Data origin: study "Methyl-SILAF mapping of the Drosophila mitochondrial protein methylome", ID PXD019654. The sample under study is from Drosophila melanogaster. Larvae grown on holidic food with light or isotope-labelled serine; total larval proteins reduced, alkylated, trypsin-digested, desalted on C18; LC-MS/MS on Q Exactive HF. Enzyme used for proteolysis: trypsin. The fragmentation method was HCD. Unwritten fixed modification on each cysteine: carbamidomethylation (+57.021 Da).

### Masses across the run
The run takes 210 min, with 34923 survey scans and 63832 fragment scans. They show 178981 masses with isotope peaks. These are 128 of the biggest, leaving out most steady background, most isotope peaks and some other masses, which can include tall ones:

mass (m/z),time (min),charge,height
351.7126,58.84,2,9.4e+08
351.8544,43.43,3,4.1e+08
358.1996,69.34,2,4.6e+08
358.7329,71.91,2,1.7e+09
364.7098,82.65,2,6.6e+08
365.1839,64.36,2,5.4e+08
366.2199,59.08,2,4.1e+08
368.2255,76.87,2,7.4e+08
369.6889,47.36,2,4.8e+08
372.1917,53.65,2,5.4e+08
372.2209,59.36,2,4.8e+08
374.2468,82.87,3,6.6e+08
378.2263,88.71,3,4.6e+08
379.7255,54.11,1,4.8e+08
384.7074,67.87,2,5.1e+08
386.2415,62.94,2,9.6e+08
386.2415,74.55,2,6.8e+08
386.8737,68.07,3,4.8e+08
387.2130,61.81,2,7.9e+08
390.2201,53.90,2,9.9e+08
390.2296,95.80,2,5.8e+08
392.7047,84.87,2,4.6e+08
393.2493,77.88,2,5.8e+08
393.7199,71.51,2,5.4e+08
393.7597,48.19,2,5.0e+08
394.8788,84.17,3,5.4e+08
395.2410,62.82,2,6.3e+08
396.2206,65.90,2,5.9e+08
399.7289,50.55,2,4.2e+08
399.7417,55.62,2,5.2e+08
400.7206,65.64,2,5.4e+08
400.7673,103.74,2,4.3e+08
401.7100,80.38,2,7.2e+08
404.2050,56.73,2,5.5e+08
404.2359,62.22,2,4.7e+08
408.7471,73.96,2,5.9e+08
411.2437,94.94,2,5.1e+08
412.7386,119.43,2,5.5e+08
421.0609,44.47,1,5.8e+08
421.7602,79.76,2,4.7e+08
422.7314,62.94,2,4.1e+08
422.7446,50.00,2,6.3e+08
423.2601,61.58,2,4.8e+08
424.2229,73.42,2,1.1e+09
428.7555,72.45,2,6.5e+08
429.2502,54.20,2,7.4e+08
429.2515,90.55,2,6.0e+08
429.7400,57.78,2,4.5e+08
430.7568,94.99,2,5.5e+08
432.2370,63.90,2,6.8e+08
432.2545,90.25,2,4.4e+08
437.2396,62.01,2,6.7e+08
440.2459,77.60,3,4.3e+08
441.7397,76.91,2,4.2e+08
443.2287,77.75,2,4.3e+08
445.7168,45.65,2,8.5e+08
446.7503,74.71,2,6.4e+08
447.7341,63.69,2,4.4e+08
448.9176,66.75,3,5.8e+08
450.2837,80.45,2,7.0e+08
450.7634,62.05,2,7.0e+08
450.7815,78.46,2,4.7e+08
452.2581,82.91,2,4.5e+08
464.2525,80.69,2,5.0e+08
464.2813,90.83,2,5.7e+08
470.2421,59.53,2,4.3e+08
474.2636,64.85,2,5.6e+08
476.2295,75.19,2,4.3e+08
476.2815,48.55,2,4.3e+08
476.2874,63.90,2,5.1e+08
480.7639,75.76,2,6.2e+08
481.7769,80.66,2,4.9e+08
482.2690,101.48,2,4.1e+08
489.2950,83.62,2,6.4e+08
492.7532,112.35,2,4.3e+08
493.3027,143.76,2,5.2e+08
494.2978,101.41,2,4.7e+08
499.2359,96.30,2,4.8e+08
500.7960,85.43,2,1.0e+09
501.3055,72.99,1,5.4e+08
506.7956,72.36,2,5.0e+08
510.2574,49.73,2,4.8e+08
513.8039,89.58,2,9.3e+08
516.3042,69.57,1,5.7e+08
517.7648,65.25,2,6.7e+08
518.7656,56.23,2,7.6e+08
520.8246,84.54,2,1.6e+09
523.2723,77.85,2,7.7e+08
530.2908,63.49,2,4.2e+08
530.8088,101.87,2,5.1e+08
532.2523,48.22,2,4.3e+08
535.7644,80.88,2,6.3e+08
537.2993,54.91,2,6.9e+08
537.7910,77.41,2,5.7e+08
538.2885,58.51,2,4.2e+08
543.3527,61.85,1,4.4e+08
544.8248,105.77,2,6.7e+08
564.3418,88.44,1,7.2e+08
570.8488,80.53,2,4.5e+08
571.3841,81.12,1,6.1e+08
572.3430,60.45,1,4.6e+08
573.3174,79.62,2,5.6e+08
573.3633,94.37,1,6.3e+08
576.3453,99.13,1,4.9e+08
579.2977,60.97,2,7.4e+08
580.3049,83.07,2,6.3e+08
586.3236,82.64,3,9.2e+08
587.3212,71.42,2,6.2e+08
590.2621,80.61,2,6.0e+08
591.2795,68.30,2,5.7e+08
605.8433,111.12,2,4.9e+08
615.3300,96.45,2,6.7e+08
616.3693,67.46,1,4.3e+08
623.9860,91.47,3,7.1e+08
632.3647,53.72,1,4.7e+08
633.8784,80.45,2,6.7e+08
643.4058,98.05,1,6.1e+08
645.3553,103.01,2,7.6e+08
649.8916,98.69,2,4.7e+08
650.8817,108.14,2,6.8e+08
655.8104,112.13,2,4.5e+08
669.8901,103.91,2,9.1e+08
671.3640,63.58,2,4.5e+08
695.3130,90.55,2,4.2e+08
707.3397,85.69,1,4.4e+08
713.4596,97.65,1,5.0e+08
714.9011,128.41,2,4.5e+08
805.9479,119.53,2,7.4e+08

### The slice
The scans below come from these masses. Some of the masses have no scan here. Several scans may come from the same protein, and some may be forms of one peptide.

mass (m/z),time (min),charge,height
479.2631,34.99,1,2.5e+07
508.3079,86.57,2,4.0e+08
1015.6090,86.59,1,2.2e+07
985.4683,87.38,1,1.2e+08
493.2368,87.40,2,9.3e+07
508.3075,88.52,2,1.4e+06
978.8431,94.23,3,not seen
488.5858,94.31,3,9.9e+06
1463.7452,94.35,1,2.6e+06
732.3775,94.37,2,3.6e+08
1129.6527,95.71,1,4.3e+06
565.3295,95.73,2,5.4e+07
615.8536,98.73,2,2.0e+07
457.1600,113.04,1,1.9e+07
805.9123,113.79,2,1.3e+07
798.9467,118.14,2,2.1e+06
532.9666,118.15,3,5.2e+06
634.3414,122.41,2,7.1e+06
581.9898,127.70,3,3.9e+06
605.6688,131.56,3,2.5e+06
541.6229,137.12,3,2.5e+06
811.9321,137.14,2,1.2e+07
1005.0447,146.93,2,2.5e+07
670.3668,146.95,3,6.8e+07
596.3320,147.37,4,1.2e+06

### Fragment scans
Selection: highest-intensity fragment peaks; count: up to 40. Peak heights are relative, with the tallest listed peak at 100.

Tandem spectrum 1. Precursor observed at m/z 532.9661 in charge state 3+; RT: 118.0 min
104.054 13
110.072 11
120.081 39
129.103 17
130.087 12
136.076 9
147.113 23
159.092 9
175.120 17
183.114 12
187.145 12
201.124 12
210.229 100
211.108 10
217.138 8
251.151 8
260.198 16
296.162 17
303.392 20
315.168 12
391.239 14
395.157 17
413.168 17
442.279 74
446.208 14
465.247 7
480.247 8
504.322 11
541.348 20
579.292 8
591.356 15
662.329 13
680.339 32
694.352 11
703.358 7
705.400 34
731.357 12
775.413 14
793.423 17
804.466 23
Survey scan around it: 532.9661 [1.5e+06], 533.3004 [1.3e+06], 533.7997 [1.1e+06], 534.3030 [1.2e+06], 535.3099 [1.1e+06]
Assignment: VDIHNTLVNSLMIK (very high, 99%)
Protein: Short/branched chain specific acyl-CoA dehydrogenase, mitochondrial (GH07925p, Q9VVU1)
Fragment assignments: y1 = 147.11 | y2 = 260.20 | y3 = 391.24 | y4 = 504.32 | y5 = 591.36 | y6 = 705.40 | y7 = 804.47 | b4 = 465.25 | b5 = 579.29 | b6 = 680.34 | b7 = 793.42 | y1-H2O = 129.10 | y1-NH3 = 130.09 | b6-H2O = 662.33 | b7-H2O = 775.41 | int(NSL) = 315.17 | int(NSLM) = 446.21 | immonium M = 104.05 | immonium H = 110.07

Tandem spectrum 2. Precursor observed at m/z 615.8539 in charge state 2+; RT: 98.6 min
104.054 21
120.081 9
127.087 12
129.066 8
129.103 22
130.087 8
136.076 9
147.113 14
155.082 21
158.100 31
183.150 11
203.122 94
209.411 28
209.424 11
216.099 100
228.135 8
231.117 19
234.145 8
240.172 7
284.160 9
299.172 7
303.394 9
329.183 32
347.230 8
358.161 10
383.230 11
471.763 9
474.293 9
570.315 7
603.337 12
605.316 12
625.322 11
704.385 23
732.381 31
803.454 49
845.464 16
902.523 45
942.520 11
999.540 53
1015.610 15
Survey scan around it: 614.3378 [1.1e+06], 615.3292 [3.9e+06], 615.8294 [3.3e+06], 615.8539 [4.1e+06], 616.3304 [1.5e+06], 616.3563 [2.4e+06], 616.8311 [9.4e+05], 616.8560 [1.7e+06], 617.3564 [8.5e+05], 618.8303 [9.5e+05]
Assignment: TNIVVVEELSK (very high, 99%)
Protein: Short/branched chain specific acyl-CoA dehydrogenase, mitochondrial (GH07925p, Q9VVU1)
Fragment assignments: y1 = 147.11 | y2 = 234.15 | y3 = 347.23 | y5 = 605.32 | y6 = 704.39 | y7 = 803.45 | y8 = 902.52 | y9 = 1015.61 | b2 = 216.10 | b3 = 329.18 | y1-H2O = 129.10 | y1-NH3 = 130.09 | int(VEE) = 358.16

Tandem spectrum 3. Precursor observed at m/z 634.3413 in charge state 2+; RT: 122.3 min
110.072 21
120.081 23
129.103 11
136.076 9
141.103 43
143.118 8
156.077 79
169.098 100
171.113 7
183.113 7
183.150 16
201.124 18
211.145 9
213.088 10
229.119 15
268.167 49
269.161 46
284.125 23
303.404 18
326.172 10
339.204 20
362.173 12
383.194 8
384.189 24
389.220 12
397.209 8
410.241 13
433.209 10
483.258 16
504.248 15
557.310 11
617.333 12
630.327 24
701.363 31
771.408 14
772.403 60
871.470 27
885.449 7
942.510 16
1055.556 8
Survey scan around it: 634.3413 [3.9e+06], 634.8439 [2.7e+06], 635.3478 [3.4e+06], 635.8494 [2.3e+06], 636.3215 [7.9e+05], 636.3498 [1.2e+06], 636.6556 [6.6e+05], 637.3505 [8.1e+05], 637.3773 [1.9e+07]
Assignment: IDPAVAAFVDIH (very high, 99%)
Protein: Short/branched chain specific acyl-CoA dehydrogenase, mitochondrial (GH07925p, Q9VVU1)
Fragment assignments: y1 = 156.08 | y2 = 269.16 | y3 = 384.19 | y4 = 483.26 | y5 = 630.33 | y6 = 701.36 | y7 = 772.40 | y8 = 871.47 | y9 = 942.51 | b2 = 229.12 | b3 = 326.17 | b4 = 397.21 | a2 = 201.12 | int(PA-CO) = 141.10 | int(AV-CO) = 143.12 | int(PA) = 169.10 | int(AV) = 171.11 | int(DP) = 213.09 | int(PAV) = 268.17 | int(DPA) = 284.13 | int(PAVA) = 339.20 | int(FVD) = 362.17 | int(DPAV) = 383.19 | int(VAAF) = 389.22 | int(PAVAA) = 410.24 | int(AFVD) = 433.21 | int(PAVAAF) = 557.31 | immonium H = 110.07 | immonium F = 120.08

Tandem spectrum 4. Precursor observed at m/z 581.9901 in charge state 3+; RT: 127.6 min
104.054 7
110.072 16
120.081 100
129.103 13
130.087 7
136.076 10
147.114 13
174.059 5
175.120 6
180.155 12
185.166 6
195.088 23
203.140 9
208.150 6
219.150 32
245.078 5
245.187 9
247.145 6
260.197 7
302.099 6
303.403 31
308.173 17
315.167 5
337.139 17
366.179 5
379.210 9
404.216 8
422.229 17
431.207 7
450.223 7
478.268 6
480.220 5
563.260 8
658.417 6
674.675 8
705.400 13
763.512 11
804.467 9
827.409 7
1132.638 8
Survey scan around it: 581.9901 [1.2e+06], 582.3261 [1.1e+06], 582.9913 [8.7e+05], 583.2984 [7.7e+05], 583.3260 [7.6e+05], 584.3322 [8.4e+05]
Compared with scan 1, the neutral mass is about 147.07 Da heavier. Shared peaks include scan 1's y1, y2, y6 and y7. Shifted by that mass: scan 1's b6 to 827.41 (b7 here).
Assignment: FVDIHNTLVNSLMIK (very high, 99%)
Protein: Short/branched chain specific acyl-CoA dehydrogenase, mitochondrial (GH07925p, Q9VVU1)
Fragment assignments: y1 = 147.11 | y2 = 260.20 | y6 = 705.40 | y7 = 804.47 | y10 = 1132.64 | b2 = 247.15 | b7 = 827.41 | y1-H2O = 129.10 | y1-NH3 = 130.09 | a2 = 219.15 | int(NSL) = 315.17 | int(DIH) = 366.18 | int(DIHN) = 480.22 | immonium M = 104.05 | immonium H = 110.07 | immonium F = 120.08

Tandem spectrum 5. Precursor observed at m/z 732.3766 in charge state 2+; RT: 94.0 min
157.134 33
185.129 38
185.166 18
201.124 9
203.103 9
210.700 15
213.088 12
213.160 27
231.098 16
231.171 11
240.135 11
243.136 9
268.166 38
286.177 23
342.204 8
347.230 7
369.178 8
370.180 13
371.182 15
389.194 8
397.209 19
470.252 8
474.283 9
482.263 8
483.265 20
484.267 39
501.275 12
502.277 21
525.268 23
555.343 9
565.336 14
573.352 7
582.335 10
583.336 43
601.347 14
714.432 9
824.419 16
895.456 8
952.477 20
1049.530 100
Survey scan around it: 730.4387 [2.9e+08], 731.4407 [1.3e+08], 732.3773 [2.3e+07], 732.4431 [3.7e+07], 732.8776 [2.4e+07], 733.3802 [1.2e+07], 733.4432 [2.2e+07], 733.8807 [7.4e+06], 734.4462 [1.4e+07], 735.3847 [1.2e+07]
Assignment: ALTEPGAGSDAFSLK (very high, 99%)
Protein: Short/branched chain specific acyl-CoA dehydrogenase, mitochondrial (GH07925p, Q9VVU1)
Fragment assignments: y3 = 347.23 | y5 = 565.34 | y8 = 824.42 | y9 = 895.46 | y10 = 952.48 | y11 = 1049.53 | y11++ = 525.27 | b2 = 185.13 | b3 = 286.18 | b3-H2O = 268.17 | b4-H2O = 397.21 | a2 = 157.13 | int(SL) = 201.12 | int(TE-CO) = 203.10 | int(TE-H2O) = 213.09 | int(TE) = 231.10

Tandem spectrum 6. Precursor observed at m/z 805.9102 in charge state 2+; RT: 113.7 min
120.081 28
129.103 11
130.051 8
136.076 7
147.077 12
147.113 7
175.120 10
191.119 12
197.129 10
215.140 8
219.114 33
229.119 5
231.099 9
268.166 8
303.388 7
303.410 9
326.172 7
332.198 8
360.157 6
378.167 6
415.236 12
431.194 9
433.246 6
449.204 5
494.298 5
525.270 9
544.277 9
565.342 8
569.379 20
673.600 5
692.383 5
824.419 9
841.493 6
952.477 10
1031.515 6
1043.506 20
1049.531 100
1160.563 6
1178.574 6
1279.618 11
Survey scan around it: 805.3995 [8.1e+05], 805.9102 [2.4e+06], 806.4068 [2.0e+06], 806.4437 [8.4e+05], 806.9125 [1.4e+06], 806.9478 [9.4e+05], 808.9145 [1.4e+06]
Compared with scan 5, this peptide measures about 147.07 Da heavier. The peaks in common include scan 5's y5, y8, y10, y11 and y11++. Shifted by that mass: scan 5's b2 to 332.20 (b3 here), b3 to 433.25 (b4 here), y3 to 494.30 (y4 here).
Assignment: FALTEPGAGSDAFSLK (very high, 99%)
Protein: Short/branched chain specific acyl-CoA dehydrogenase, mitochondrial (GH07925p, Q9VVU1)
Fragment assignments: y1 = 147.11 | y4 = 494.30 | y5 = 565.34 | y8 = 824.42 | y10 = 952.48 | y11 = 1049.53 | y11++ = 525.27 | y12 = 1178.57 | y13 = 1279.62 | b2 = 219.11 | b3 = 332.20 | b4 = 433.25 | y1-H2O = 129.10 | y11-H2O = 1031.52 | y12-H2O = 1160.56 | b4-H2O = 415.24 | b5-H2O = 544.28 | a2 = 191.12 | int(LT-H2O) = 197.13 | int(LT) = 215.14 | int(TE) = 231.10 | immonium F = 120.08

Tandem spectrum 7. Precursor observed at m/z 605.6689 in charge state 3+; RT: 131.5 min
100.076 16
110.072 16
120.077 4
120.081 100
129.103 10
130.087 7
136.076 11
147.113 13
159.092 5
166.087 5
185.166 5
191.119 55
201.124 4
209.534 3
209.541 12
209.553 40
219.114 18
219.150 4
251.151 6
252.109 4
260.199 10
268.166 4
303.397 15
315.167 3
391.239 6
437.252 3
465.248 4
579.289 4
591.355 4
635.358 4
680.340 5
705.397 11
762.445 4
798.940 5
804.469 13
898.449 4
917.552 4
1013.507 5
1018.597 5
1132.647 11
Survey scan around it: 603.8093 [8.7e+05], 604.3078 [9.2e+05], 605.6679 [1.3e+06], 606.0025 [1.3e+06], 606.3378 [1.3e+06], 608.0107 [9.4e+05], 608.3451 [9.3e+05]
Against scan 4, the neutral mass is about 71.04 Da heavier. Shared peaks include scan 4's y1, y2, y6, y7 and y10. Shifted by that mass: that scan's b7 to 898.45 (b8 here).
Assignment: AFVDIHNTLVNSLMIK (very high, 99%)
Protein: Short/branched chain specific acyl-CoA dehydrogenase, mitochondrial (GH07925p, Q9VVU1)
Fragment assignments: y1 = 147.11 | y2 = 260.20 | y3 = 391.24 | y5 = 591.36 | y6 = 705.40 | y7 = 804.47 | y8 = 917.55 | y9 = 1018.60 | y10 = 1132.65 | y11++ = 635.36 | y14++ = 798.94 | b2 = 219.11 | b8 = 898.45 | y1-H2O = 129.10 | y1-NH3 = 130.09 | a2 = 191.12 | int(SL) = 201.12 | int(IH) = 251.15 | int(HN) = 252.11 | int(NSL) = 315.17 | int(VDIH) = 465.25 | immonium H = 110.07 | immonium F = 120.08

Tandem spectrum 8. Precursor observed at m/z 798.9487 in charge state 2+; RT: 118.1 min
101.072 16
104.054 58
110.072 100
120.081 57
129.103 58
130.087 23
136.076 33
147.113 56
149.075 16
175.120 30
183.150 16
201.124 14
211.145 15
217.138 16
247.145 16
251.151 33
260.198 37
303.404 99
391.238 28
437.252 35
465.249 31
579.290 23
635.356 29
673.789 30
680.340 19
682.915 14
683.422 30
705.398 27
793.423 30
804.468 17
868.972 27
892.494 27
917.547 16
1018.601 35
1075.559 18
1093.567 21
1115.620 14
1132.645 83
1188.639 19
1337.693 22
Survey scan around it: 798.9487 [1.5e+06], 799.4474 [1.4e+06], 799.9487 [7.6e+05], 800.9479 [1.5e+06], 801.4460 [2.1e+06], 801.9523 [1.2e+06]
Same neutral mass as scan 1, at another charge and at about the same time. The peaks in common include scan 1's b5, b6, b7, y1, y2, y3, y6 and y7.
Assignment: VDIHNTLVNSLMIK (very high, 99%)
Protein: Short/branched chain specific acyl-CoA dehydrogenase, mitochondrial (GH07925p, Q9VVU1)
Fragment assignments: y1 = 147.11 | y2 = 260.20 | y3 = 391.24 | y6 = 705.40 | y7 = 804.47 | y8 = 917.55 | y9 = 1018.60 | y10 = 1132.65 | y11++ = 635.36 | b4 = 465.25 | b5 = 579.29 | b6 = 680.34 | b7 = 793.42 | b8 = 892.49 | b10 = 1093.57 | b12 = 1337.69 | y1-H2O = 129.10 | y1-NH3 = 130.09 | y10-NH3 = 1115.62 | b10-H2O = 1075.56 | b11-H2O = 1188.64 | a4 = 437.25 | int(SL) = 201.12 | int(IH) = 251.15 | immonium M = 104.05 | immonium H = 110.07

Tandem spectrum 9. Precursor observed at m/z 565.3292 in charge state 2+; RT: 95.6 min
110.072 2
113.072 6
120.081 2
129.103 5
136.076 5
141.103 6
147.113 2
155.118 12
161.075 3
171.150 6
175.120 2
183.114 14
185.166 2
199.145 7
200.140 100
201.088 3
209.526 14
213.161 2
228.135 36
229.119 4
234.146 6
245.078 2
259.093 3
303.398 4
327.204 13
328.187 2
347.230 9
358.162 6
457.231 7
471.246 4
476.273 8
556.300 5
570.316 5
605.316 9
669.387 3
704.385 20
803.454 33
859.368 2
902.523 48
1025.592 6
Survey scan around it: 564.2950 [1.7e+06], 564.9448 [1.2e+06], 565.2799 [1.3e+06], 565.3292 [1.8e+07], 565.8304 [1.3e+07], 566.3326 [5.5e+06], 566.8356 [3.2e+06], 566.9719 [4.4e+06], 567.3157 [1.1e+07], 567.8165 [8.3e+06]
Against scan 2, the neutral mass is about 101.05 Da lighter. Shared peaks include scan 2's y1, y2, y3, y5, y6, y7 and y8. Moved by the same mass: scan 2's b3 to 228.14 (b2 here).
Assignment: NIVVVEELSK (very high, 99%)
Protein: Short/branched chain specific acyl-CoA dehydrogenase, mitochondrial (GH07925p, Q9VVU1)
Fragment assignments: y1 = 147.11 | y2 = 234.15 | y3 = 347.23 | y4 = 476.27 | y5 = 605.32 | y6 = 704.39 | y7 = 803.45 | y8 = 902.52 | b2 = 228.14 | b3 = 327.20 | y1-H2O = 129.10 | a2 = 200.14 | int(VV-CO) = 171.15 | int(IV-CO) = 185.17 | int(VV) = 199.15 | int(IV) = 213.16 | int(VE) = 229.12 | int(EE) = 259.09 | int(VVE) = 328.19 | int(VEE) = 358.16 | int(VVEE) = 457.23 | int(VEEL) = 471.25

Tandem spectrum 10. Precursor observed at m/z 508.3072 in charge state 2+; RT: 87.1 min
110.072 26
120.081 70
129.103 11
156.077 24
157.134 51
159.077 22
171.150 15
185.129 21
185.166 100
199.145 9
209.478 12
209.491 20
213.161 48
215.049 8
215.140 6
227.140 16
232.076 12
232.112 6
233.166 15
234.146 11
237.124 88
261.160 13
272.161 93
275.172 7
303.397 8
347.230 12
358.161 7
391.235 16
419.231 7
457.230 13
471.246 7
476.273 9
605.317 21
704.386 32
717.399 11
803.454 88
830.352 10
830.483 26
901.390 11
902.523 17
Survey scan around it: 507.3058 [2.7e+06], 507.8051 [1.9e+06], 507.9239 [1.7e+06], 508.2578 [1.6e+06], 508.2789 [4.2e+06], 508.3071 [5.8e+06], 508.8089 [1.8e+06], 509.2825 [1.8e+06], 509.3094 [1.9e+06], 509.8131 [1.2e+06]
Against scan 9, the neutral mass is about 114.04 Da lighter. The peaks in common include scan 9's y2, y3, y4, y5, y6, y7 and y8. Moved by the same mass: that scan's b3 to 213.16 (b2 here).
Assignment: IVVVEELSK (very high, 99%)
Protein: Short/branched chain specific acyl-CoA dehydrogenase, mitochondrial (GH07925p, Q9VVU1)
Fragment assignments: y2 = 234.15 | y3 = 347.23 | y4 = 476.27 | y5 = 605.32 | y6 = 704.39 | y7 = 803.45 | y8 = 902.52 | b2 = 213.16 | y1-H2O = 129.10 | a2 = 185.17 | int(VEE) = 358.16 | int(VVEE) = 457.23 | int(VEEL) = 471.25

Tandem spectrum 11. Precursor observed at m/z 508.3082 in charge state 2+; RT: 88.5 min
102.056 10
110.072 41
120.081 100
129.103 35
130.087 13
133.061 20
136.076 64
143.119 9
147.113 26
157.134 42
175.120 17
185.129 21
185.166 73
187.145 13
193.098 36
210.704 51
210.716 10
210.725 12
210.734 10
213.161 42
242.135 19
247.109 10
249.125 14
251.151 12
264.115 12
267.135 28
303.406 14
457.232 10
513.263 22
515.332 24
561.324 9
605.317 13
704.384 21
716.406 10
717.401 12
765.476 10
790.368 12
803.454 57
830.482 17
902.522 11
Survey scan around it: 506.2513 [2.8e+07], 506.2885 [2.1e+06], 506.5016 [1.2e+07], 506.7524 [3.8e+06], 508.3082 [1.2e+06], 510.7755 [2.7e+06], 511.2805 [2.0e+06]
Same precursor as scan 10. Recurring here: scan 10's b2, y5, y6, y7 and y8.
Assignment: IVVVEELSK (very high, 99%)
Protein: Short/branched chain specific acyl-CoA dehydrogenase, mitochondrial (GH07925p, Q9VVU1)
Fragment assignments: y1 = 147.11 | y5 = 605.32 | y6 = 704.38 | y7 = 803.45 | y8 = 902.52 | b2 = 213.16 | y1-H2O = 129.10 | y1-NH3 = 130.09 | a2 = 185.17 | int(VVEE) = 457.23 | immonium E = 102.06

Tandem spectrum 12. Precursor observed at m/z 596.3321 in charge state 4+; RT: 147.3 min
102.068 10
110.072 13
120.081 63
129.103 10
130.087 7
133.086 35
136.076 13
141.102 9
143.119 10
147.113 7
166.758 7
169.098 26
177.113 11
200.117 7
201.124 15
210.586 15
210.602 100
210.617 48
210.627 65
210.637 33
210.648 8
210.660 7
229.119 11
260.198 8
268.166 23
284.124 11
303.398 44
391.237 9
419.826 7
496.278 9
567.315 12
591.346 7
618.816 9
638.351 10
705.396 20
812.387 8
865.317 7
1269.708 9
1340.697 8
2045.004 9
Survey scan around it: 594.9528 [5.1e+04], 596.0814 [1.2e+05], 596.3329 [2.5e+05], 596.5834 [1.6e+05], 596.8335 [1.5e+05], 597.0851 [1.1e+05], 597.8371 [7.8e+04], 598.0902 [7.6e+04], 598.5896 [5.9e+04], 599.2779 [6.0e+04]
Assignment: IDPAVAAFVDIHNTLVNSLMIK picked at isotope +1 (high, 90%)
Protein: Short/branched chain specific acyl-CoA dehydrogenase, mitochondrial (GH07925p, Q9VVU1)
Fragment assignments: y1 = 147.11 | y2 = 260.20 | y3 = 391.24 | y5 = 591.35 | y6 = 705.40 | y11 = 1269.71 | b2 = 229.12 | b5 = 496.28 | b6 = 567.32 | b7 = 638.35 | y1-H2O = 129.10 | y1-NH3 = 130.09 | a2 = 201.12 | int(PAV) = 268.17 | int(DPA) = 284.12 | immonium H = 110.07 | immonium F = 120.08

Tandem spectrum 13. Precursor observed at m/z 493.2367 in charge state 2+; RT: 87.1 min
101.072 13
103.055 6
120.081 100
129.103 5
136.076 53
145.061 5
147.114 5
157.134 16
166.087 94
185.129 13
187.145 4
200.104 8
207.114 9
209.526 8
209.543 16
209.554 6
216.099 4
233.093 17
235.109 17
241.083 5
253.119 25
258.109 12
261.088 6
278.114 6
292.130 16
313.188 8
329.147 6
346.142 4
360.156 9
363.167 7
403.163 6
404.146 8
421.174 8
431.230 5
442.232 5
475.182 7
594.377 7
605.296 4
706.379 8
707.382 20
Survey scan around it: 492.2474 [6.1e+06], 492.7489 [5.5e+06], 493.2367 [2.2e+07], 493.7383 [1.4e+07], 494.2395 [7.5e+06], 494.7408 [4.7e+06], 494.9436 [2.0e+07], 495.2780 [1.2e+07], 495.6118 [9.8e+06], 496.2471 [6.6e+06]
Assignment: LAQEYAGSF (very high, 99%)
Protein: Short/branched chain specific acyl-CoA dehydrogenase, mitochondrial (GH07925p, Q9VVU1)
Fragment assignments: y1 = 166.09 | y2 = 253.12 | b2 = 185.13 | b3 = 313.19 | b4 = 442.23 | b5 = 605.30 | y2-H2O = 235.11 | y3-H2O = 292.13 | y4-H2O = 363.17 | a2 = 157.13 | int(GS) = 145.06 | int(AQ) = 200.10 | int(AGS) = 216.10 | int(QE) = 258.11 | int(AQE) = 329.15 | int(QEY-H2O) = 403.16 | int(QEY) = 421.17 | immonium Q = 101.07 | immonium F = 120.08 | immonium Y = 136.08

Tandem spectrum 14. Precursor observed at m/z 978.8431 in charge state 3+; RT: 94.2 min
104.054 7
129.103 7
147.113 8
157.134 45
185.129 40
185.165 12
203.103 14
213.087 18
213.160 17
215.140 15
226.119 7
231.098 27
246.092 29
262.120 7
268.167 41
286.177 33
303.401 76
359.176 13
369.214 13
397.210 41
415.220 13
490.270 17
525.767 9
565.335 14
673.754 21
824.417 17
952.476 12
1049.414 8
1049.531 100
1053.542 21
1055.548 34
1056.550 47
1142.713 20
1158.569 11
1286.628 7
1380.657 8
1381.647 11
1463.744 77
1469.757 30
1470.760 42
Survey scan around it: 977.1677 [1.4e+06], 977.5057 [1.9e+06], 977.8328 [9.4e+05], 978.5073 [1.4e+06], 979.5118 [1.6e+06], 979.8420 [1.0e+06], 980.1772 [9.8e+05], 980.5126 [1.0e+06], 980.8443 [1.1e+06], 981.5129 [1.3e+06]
Assignment: YLPKLAQEYAGSFALTEPGAGSDAFSLK picked at isotope +3 (low, 60%)
Protein: Short/branched chain specific acyl-CoA dehydrogenase, mitochondrial (GH07925p, Q9VVU1), if the peptide is right
Fragment assignments: y1 = 147.11 | y5 = 565.34 | y8 = 824.42 | y10 = 952.48 | y11 = 1049.53 | y15 = 1463.74 | y1-H2O = 129.10 | int(PGA) = 226.12 | int(ALT-H2O) = 268.17 | int(ALT) = 286.18 | int(ALTE) = 415.22

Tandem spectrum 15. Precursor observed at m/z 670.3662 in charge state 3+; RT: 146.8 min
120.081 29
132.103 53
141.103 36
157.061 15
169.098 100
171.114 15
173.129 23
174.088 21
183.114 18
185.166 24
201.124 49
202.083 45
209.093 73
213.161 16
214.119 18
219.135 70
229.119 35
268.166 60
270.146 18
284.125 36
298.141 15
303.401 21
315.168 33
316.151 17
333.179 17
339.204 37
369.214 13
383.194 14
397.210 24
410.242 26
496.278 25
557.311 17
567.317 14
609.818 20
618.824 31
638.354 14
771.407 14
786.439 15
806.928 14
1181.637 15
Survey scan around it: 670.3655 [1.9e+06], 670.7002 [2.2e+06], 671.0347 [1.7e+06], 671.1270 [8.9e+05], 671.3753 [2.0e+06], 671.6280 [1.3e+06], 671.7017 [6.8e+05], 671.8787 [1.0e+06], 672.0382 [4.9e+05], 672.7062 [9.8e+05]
Assignment: IDPAVAAFVDIHNTLVNSL (high, 90%)
Protein: Short/branched chain specific acyl-CoA dehydrogenase, mitochondrial (GH07925p, Q9VVU1)
Fragment assignments: y1 = 132.10 | y2 = 219.14 | y3 = 333.18 | b2 = 229.12 | b4 = 397.21 | b5 = 496.28 | b6 = 567.32 | b7 = 638.35 | y3-H2O = 315.17 | y3-NH3 = 316.15 | a2 = 201.12 | a4 = 369.21 | int(PAV) = 268.17 | int(DPA) = 284.13 | int(PAVA) = 339.20 | int(DPAV) = 383.19 | int(PAVAA) = 410.24 | int(PAVAAF) = 557.31 | immonium F = 120.08

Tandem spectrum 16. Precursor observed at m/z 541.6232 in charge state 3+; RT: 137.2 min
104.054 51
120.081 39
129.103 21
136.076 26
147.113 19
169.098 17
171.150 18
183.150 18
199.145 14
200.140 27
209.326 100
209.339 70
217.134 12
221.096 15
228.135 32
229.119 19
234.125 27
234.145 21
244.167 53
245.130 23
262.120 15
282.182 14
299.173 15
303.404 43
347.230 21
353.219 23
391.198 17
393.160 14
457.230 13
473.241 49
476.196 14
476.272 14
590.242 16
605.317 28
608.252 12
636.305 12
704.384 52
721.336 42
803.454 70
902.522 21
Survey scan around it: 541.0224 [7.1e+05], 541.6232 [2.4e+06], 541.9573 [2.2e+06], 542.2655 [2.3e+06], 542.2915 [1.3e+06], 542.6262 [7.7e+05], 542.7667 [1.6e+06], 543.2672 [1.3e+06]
Compared with scan 2, the neutral mass is about 392.15 Da heavier. Shared peaks include that scan's y1, y2, y3, y5, y6, y7 and y8. Moved by the same mass: scan 2's b2 to 608.25 (b5 here), b3 to 721.34 (b6 here).
Assignment: NFMTNIVVVEELSK (very high, 99%)
Protein: Short/branched chain specific acyl-CoA dehydrogenase, mitochondrial (GH07925p, Q9VVU1)
Fragment assignments: y1 = 147.11 | y2 = 234.15 | y3 = 347.23 | y4 = 476.27 | y5 = 605.32 | y6 = 704.38 | y7 = 803.45 | y8 = 902.52 | b2 = 262.12 | b3 = 393.16 | b5 = 608.25 | b6 = 721.34 | y1-H2O = 129.10 | b4-H2O = 476.20 | b5-H2O = 590.24 | a2 = 234.13 | int(VV-CO) = 171.15 | int(VV) = 199.15 | int(NI-CO) = 200.14 | int(NI) = 228.14 | int(VE) = 229.12 | int(VVEE) = 457.23 | immonium M = 104.05 | immonium F = 120.08

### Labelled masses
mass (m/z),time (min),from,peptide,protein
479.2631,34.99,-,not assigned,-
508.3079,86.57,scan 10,IVVVEELSK,"Short/branched chain specific acyl-CoA dehydrogenase, mitochondrial (Q9VVU1)"
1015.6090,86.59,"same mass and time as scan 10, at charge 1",IVVVEELSK,"Short/branched chain specific acyl-CoA dehydrogenase, mitochondrial (Q9VVU1)"
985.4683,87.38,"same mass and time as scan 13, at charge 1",LAQEYAGSF,"Short/branched chain specific acyl-CoA dehydrogenase, mitochondrial (Q9VVU1)"
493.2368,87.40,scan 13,LAQEYAGSF,"Short/branched chain specific acyl-CoA dehydrogenase, mitochondrial (Q9VVU1)"
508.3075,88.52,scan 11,IVVVEELSK,"Short/branched chain specific acyl-CoA dehydrogenase, mitochondrial (Q9VVU1)"
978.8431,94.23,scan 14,YLPKLAQEYAGSFALTEPGAGSDAFSLK picked at isotope +3 (uncertain),"Short/branched chain specific acyl-CoA dehydrogenase, mitochondrial (Q9VVU1), if the peptide is right"
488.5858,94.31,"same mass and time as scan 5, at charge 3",ALTEPGAGSDAFSLK,"Short/branched chain specific acyl-CoA dehydrogenase, mitochondrial (Q9VVU1)"
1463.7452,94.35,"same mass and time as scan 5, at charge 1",ALTEPGAGSDAFSLK,"Short/branched chain specific acyl-CoA dehydrogenase, mitochondrial (Q9VVU1)"
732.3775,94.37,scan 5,ALTEPGAGSDAFSLK,"Short/branched chain specific acyl-CoA dehydrogenase, mitochondrial (Q9VVU1)"
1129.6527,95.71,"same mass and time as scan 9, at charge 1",NIVVVEELSK,"Short/branched chain specific acyl-CoA dehydrogenase, mitochondrial (Q9VVU1)"
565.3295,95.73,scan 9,NIVVVEELSK,"Short/branched chain specific acyl-CoA dehydrogenase, mitochondrial (Q9VVU1)"
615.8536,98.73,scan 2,TNIVVVEELSK,"Short/branched chain specific acyl-CoA dehydrogenase, mitochondrial (Q9VVU1)"
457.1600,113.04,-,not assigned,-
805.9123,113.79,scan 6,FALTEPGAGSDAFSLK,"Short/branched chain specific acyl-CoA dehydrogenase, mitochondrial (Q9VVU1)"
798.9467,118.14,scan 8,VDIHNTLVNSLMIK,"Short/branched chain specific acyl-CoA dehydrogenase, mitochondrial (Q9VVU1)"
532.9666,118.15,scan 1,VDIHNTLVNSLMIK,"Short/branched chain specific acyl-CoA dehydrogenase, mitochondrial (Q9VVU1)"
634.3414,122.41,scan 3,IDPAVAAFVDIH,"Short/branched chain specific acyl-CoA dehydrogenase, mitochondrial (Q9VVU1)"
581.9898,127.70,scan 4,FVDIHNTLVNSLMIK,"Short/branched chain specific acyl-CoA dehydrogenase, mitochondrial (Q9VVU1)"
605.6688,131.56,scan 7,AFVDIHNTLVNSLMIK,"Short/branched chain specific acyl-CoA dehydrogenase, mitochondrial (Q9VVU1)"
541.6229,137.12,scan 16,NFMTNIVVVEELSK,"Short/branched chain specific acyl-CoA dehydrogenase, mitochondrial (Q9VVU1)"
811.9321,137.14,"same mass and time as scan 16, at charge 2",NFMTNIVVVEELSK,"Short/branched chain specific acyl-CoA dehydrogenase, mitochondrial (Q9VVU1)"
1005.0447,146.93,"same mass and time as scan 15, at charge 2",IDPAVAAFVDIHNTLVNSL,"Short/branched chain specific acyl-CoA dehydrogenase, mitochondrial (Q9VVU1)"
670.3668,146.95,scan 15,IDPAVAAFVDIHNTLVNSL,"Short/branched chain specific acyl-CoA dehydrogenase, mitochondrial (Q9VVU1)"
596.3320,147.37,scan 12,IDPAVAAFVDIHNTLVNSLMIK picked at isotope +1,"Short/branched chain specific acyl-CoA dehydrogenase, mitochondrial (Q9VVU1)"

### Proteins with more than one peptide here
- Scans 1, 2, 3, 4, 5, 6, 7, 8, 9, 10, 11, 12, 13, 15 and 16: 13 peptides of Short/branched chain specific acyl-CoA dehydrogenase, mitochondrial (GH07925p, Q9VVU1). These scans cover residues 97-132 and 146-169 of its 414 residues. Scan 14 may belong here too.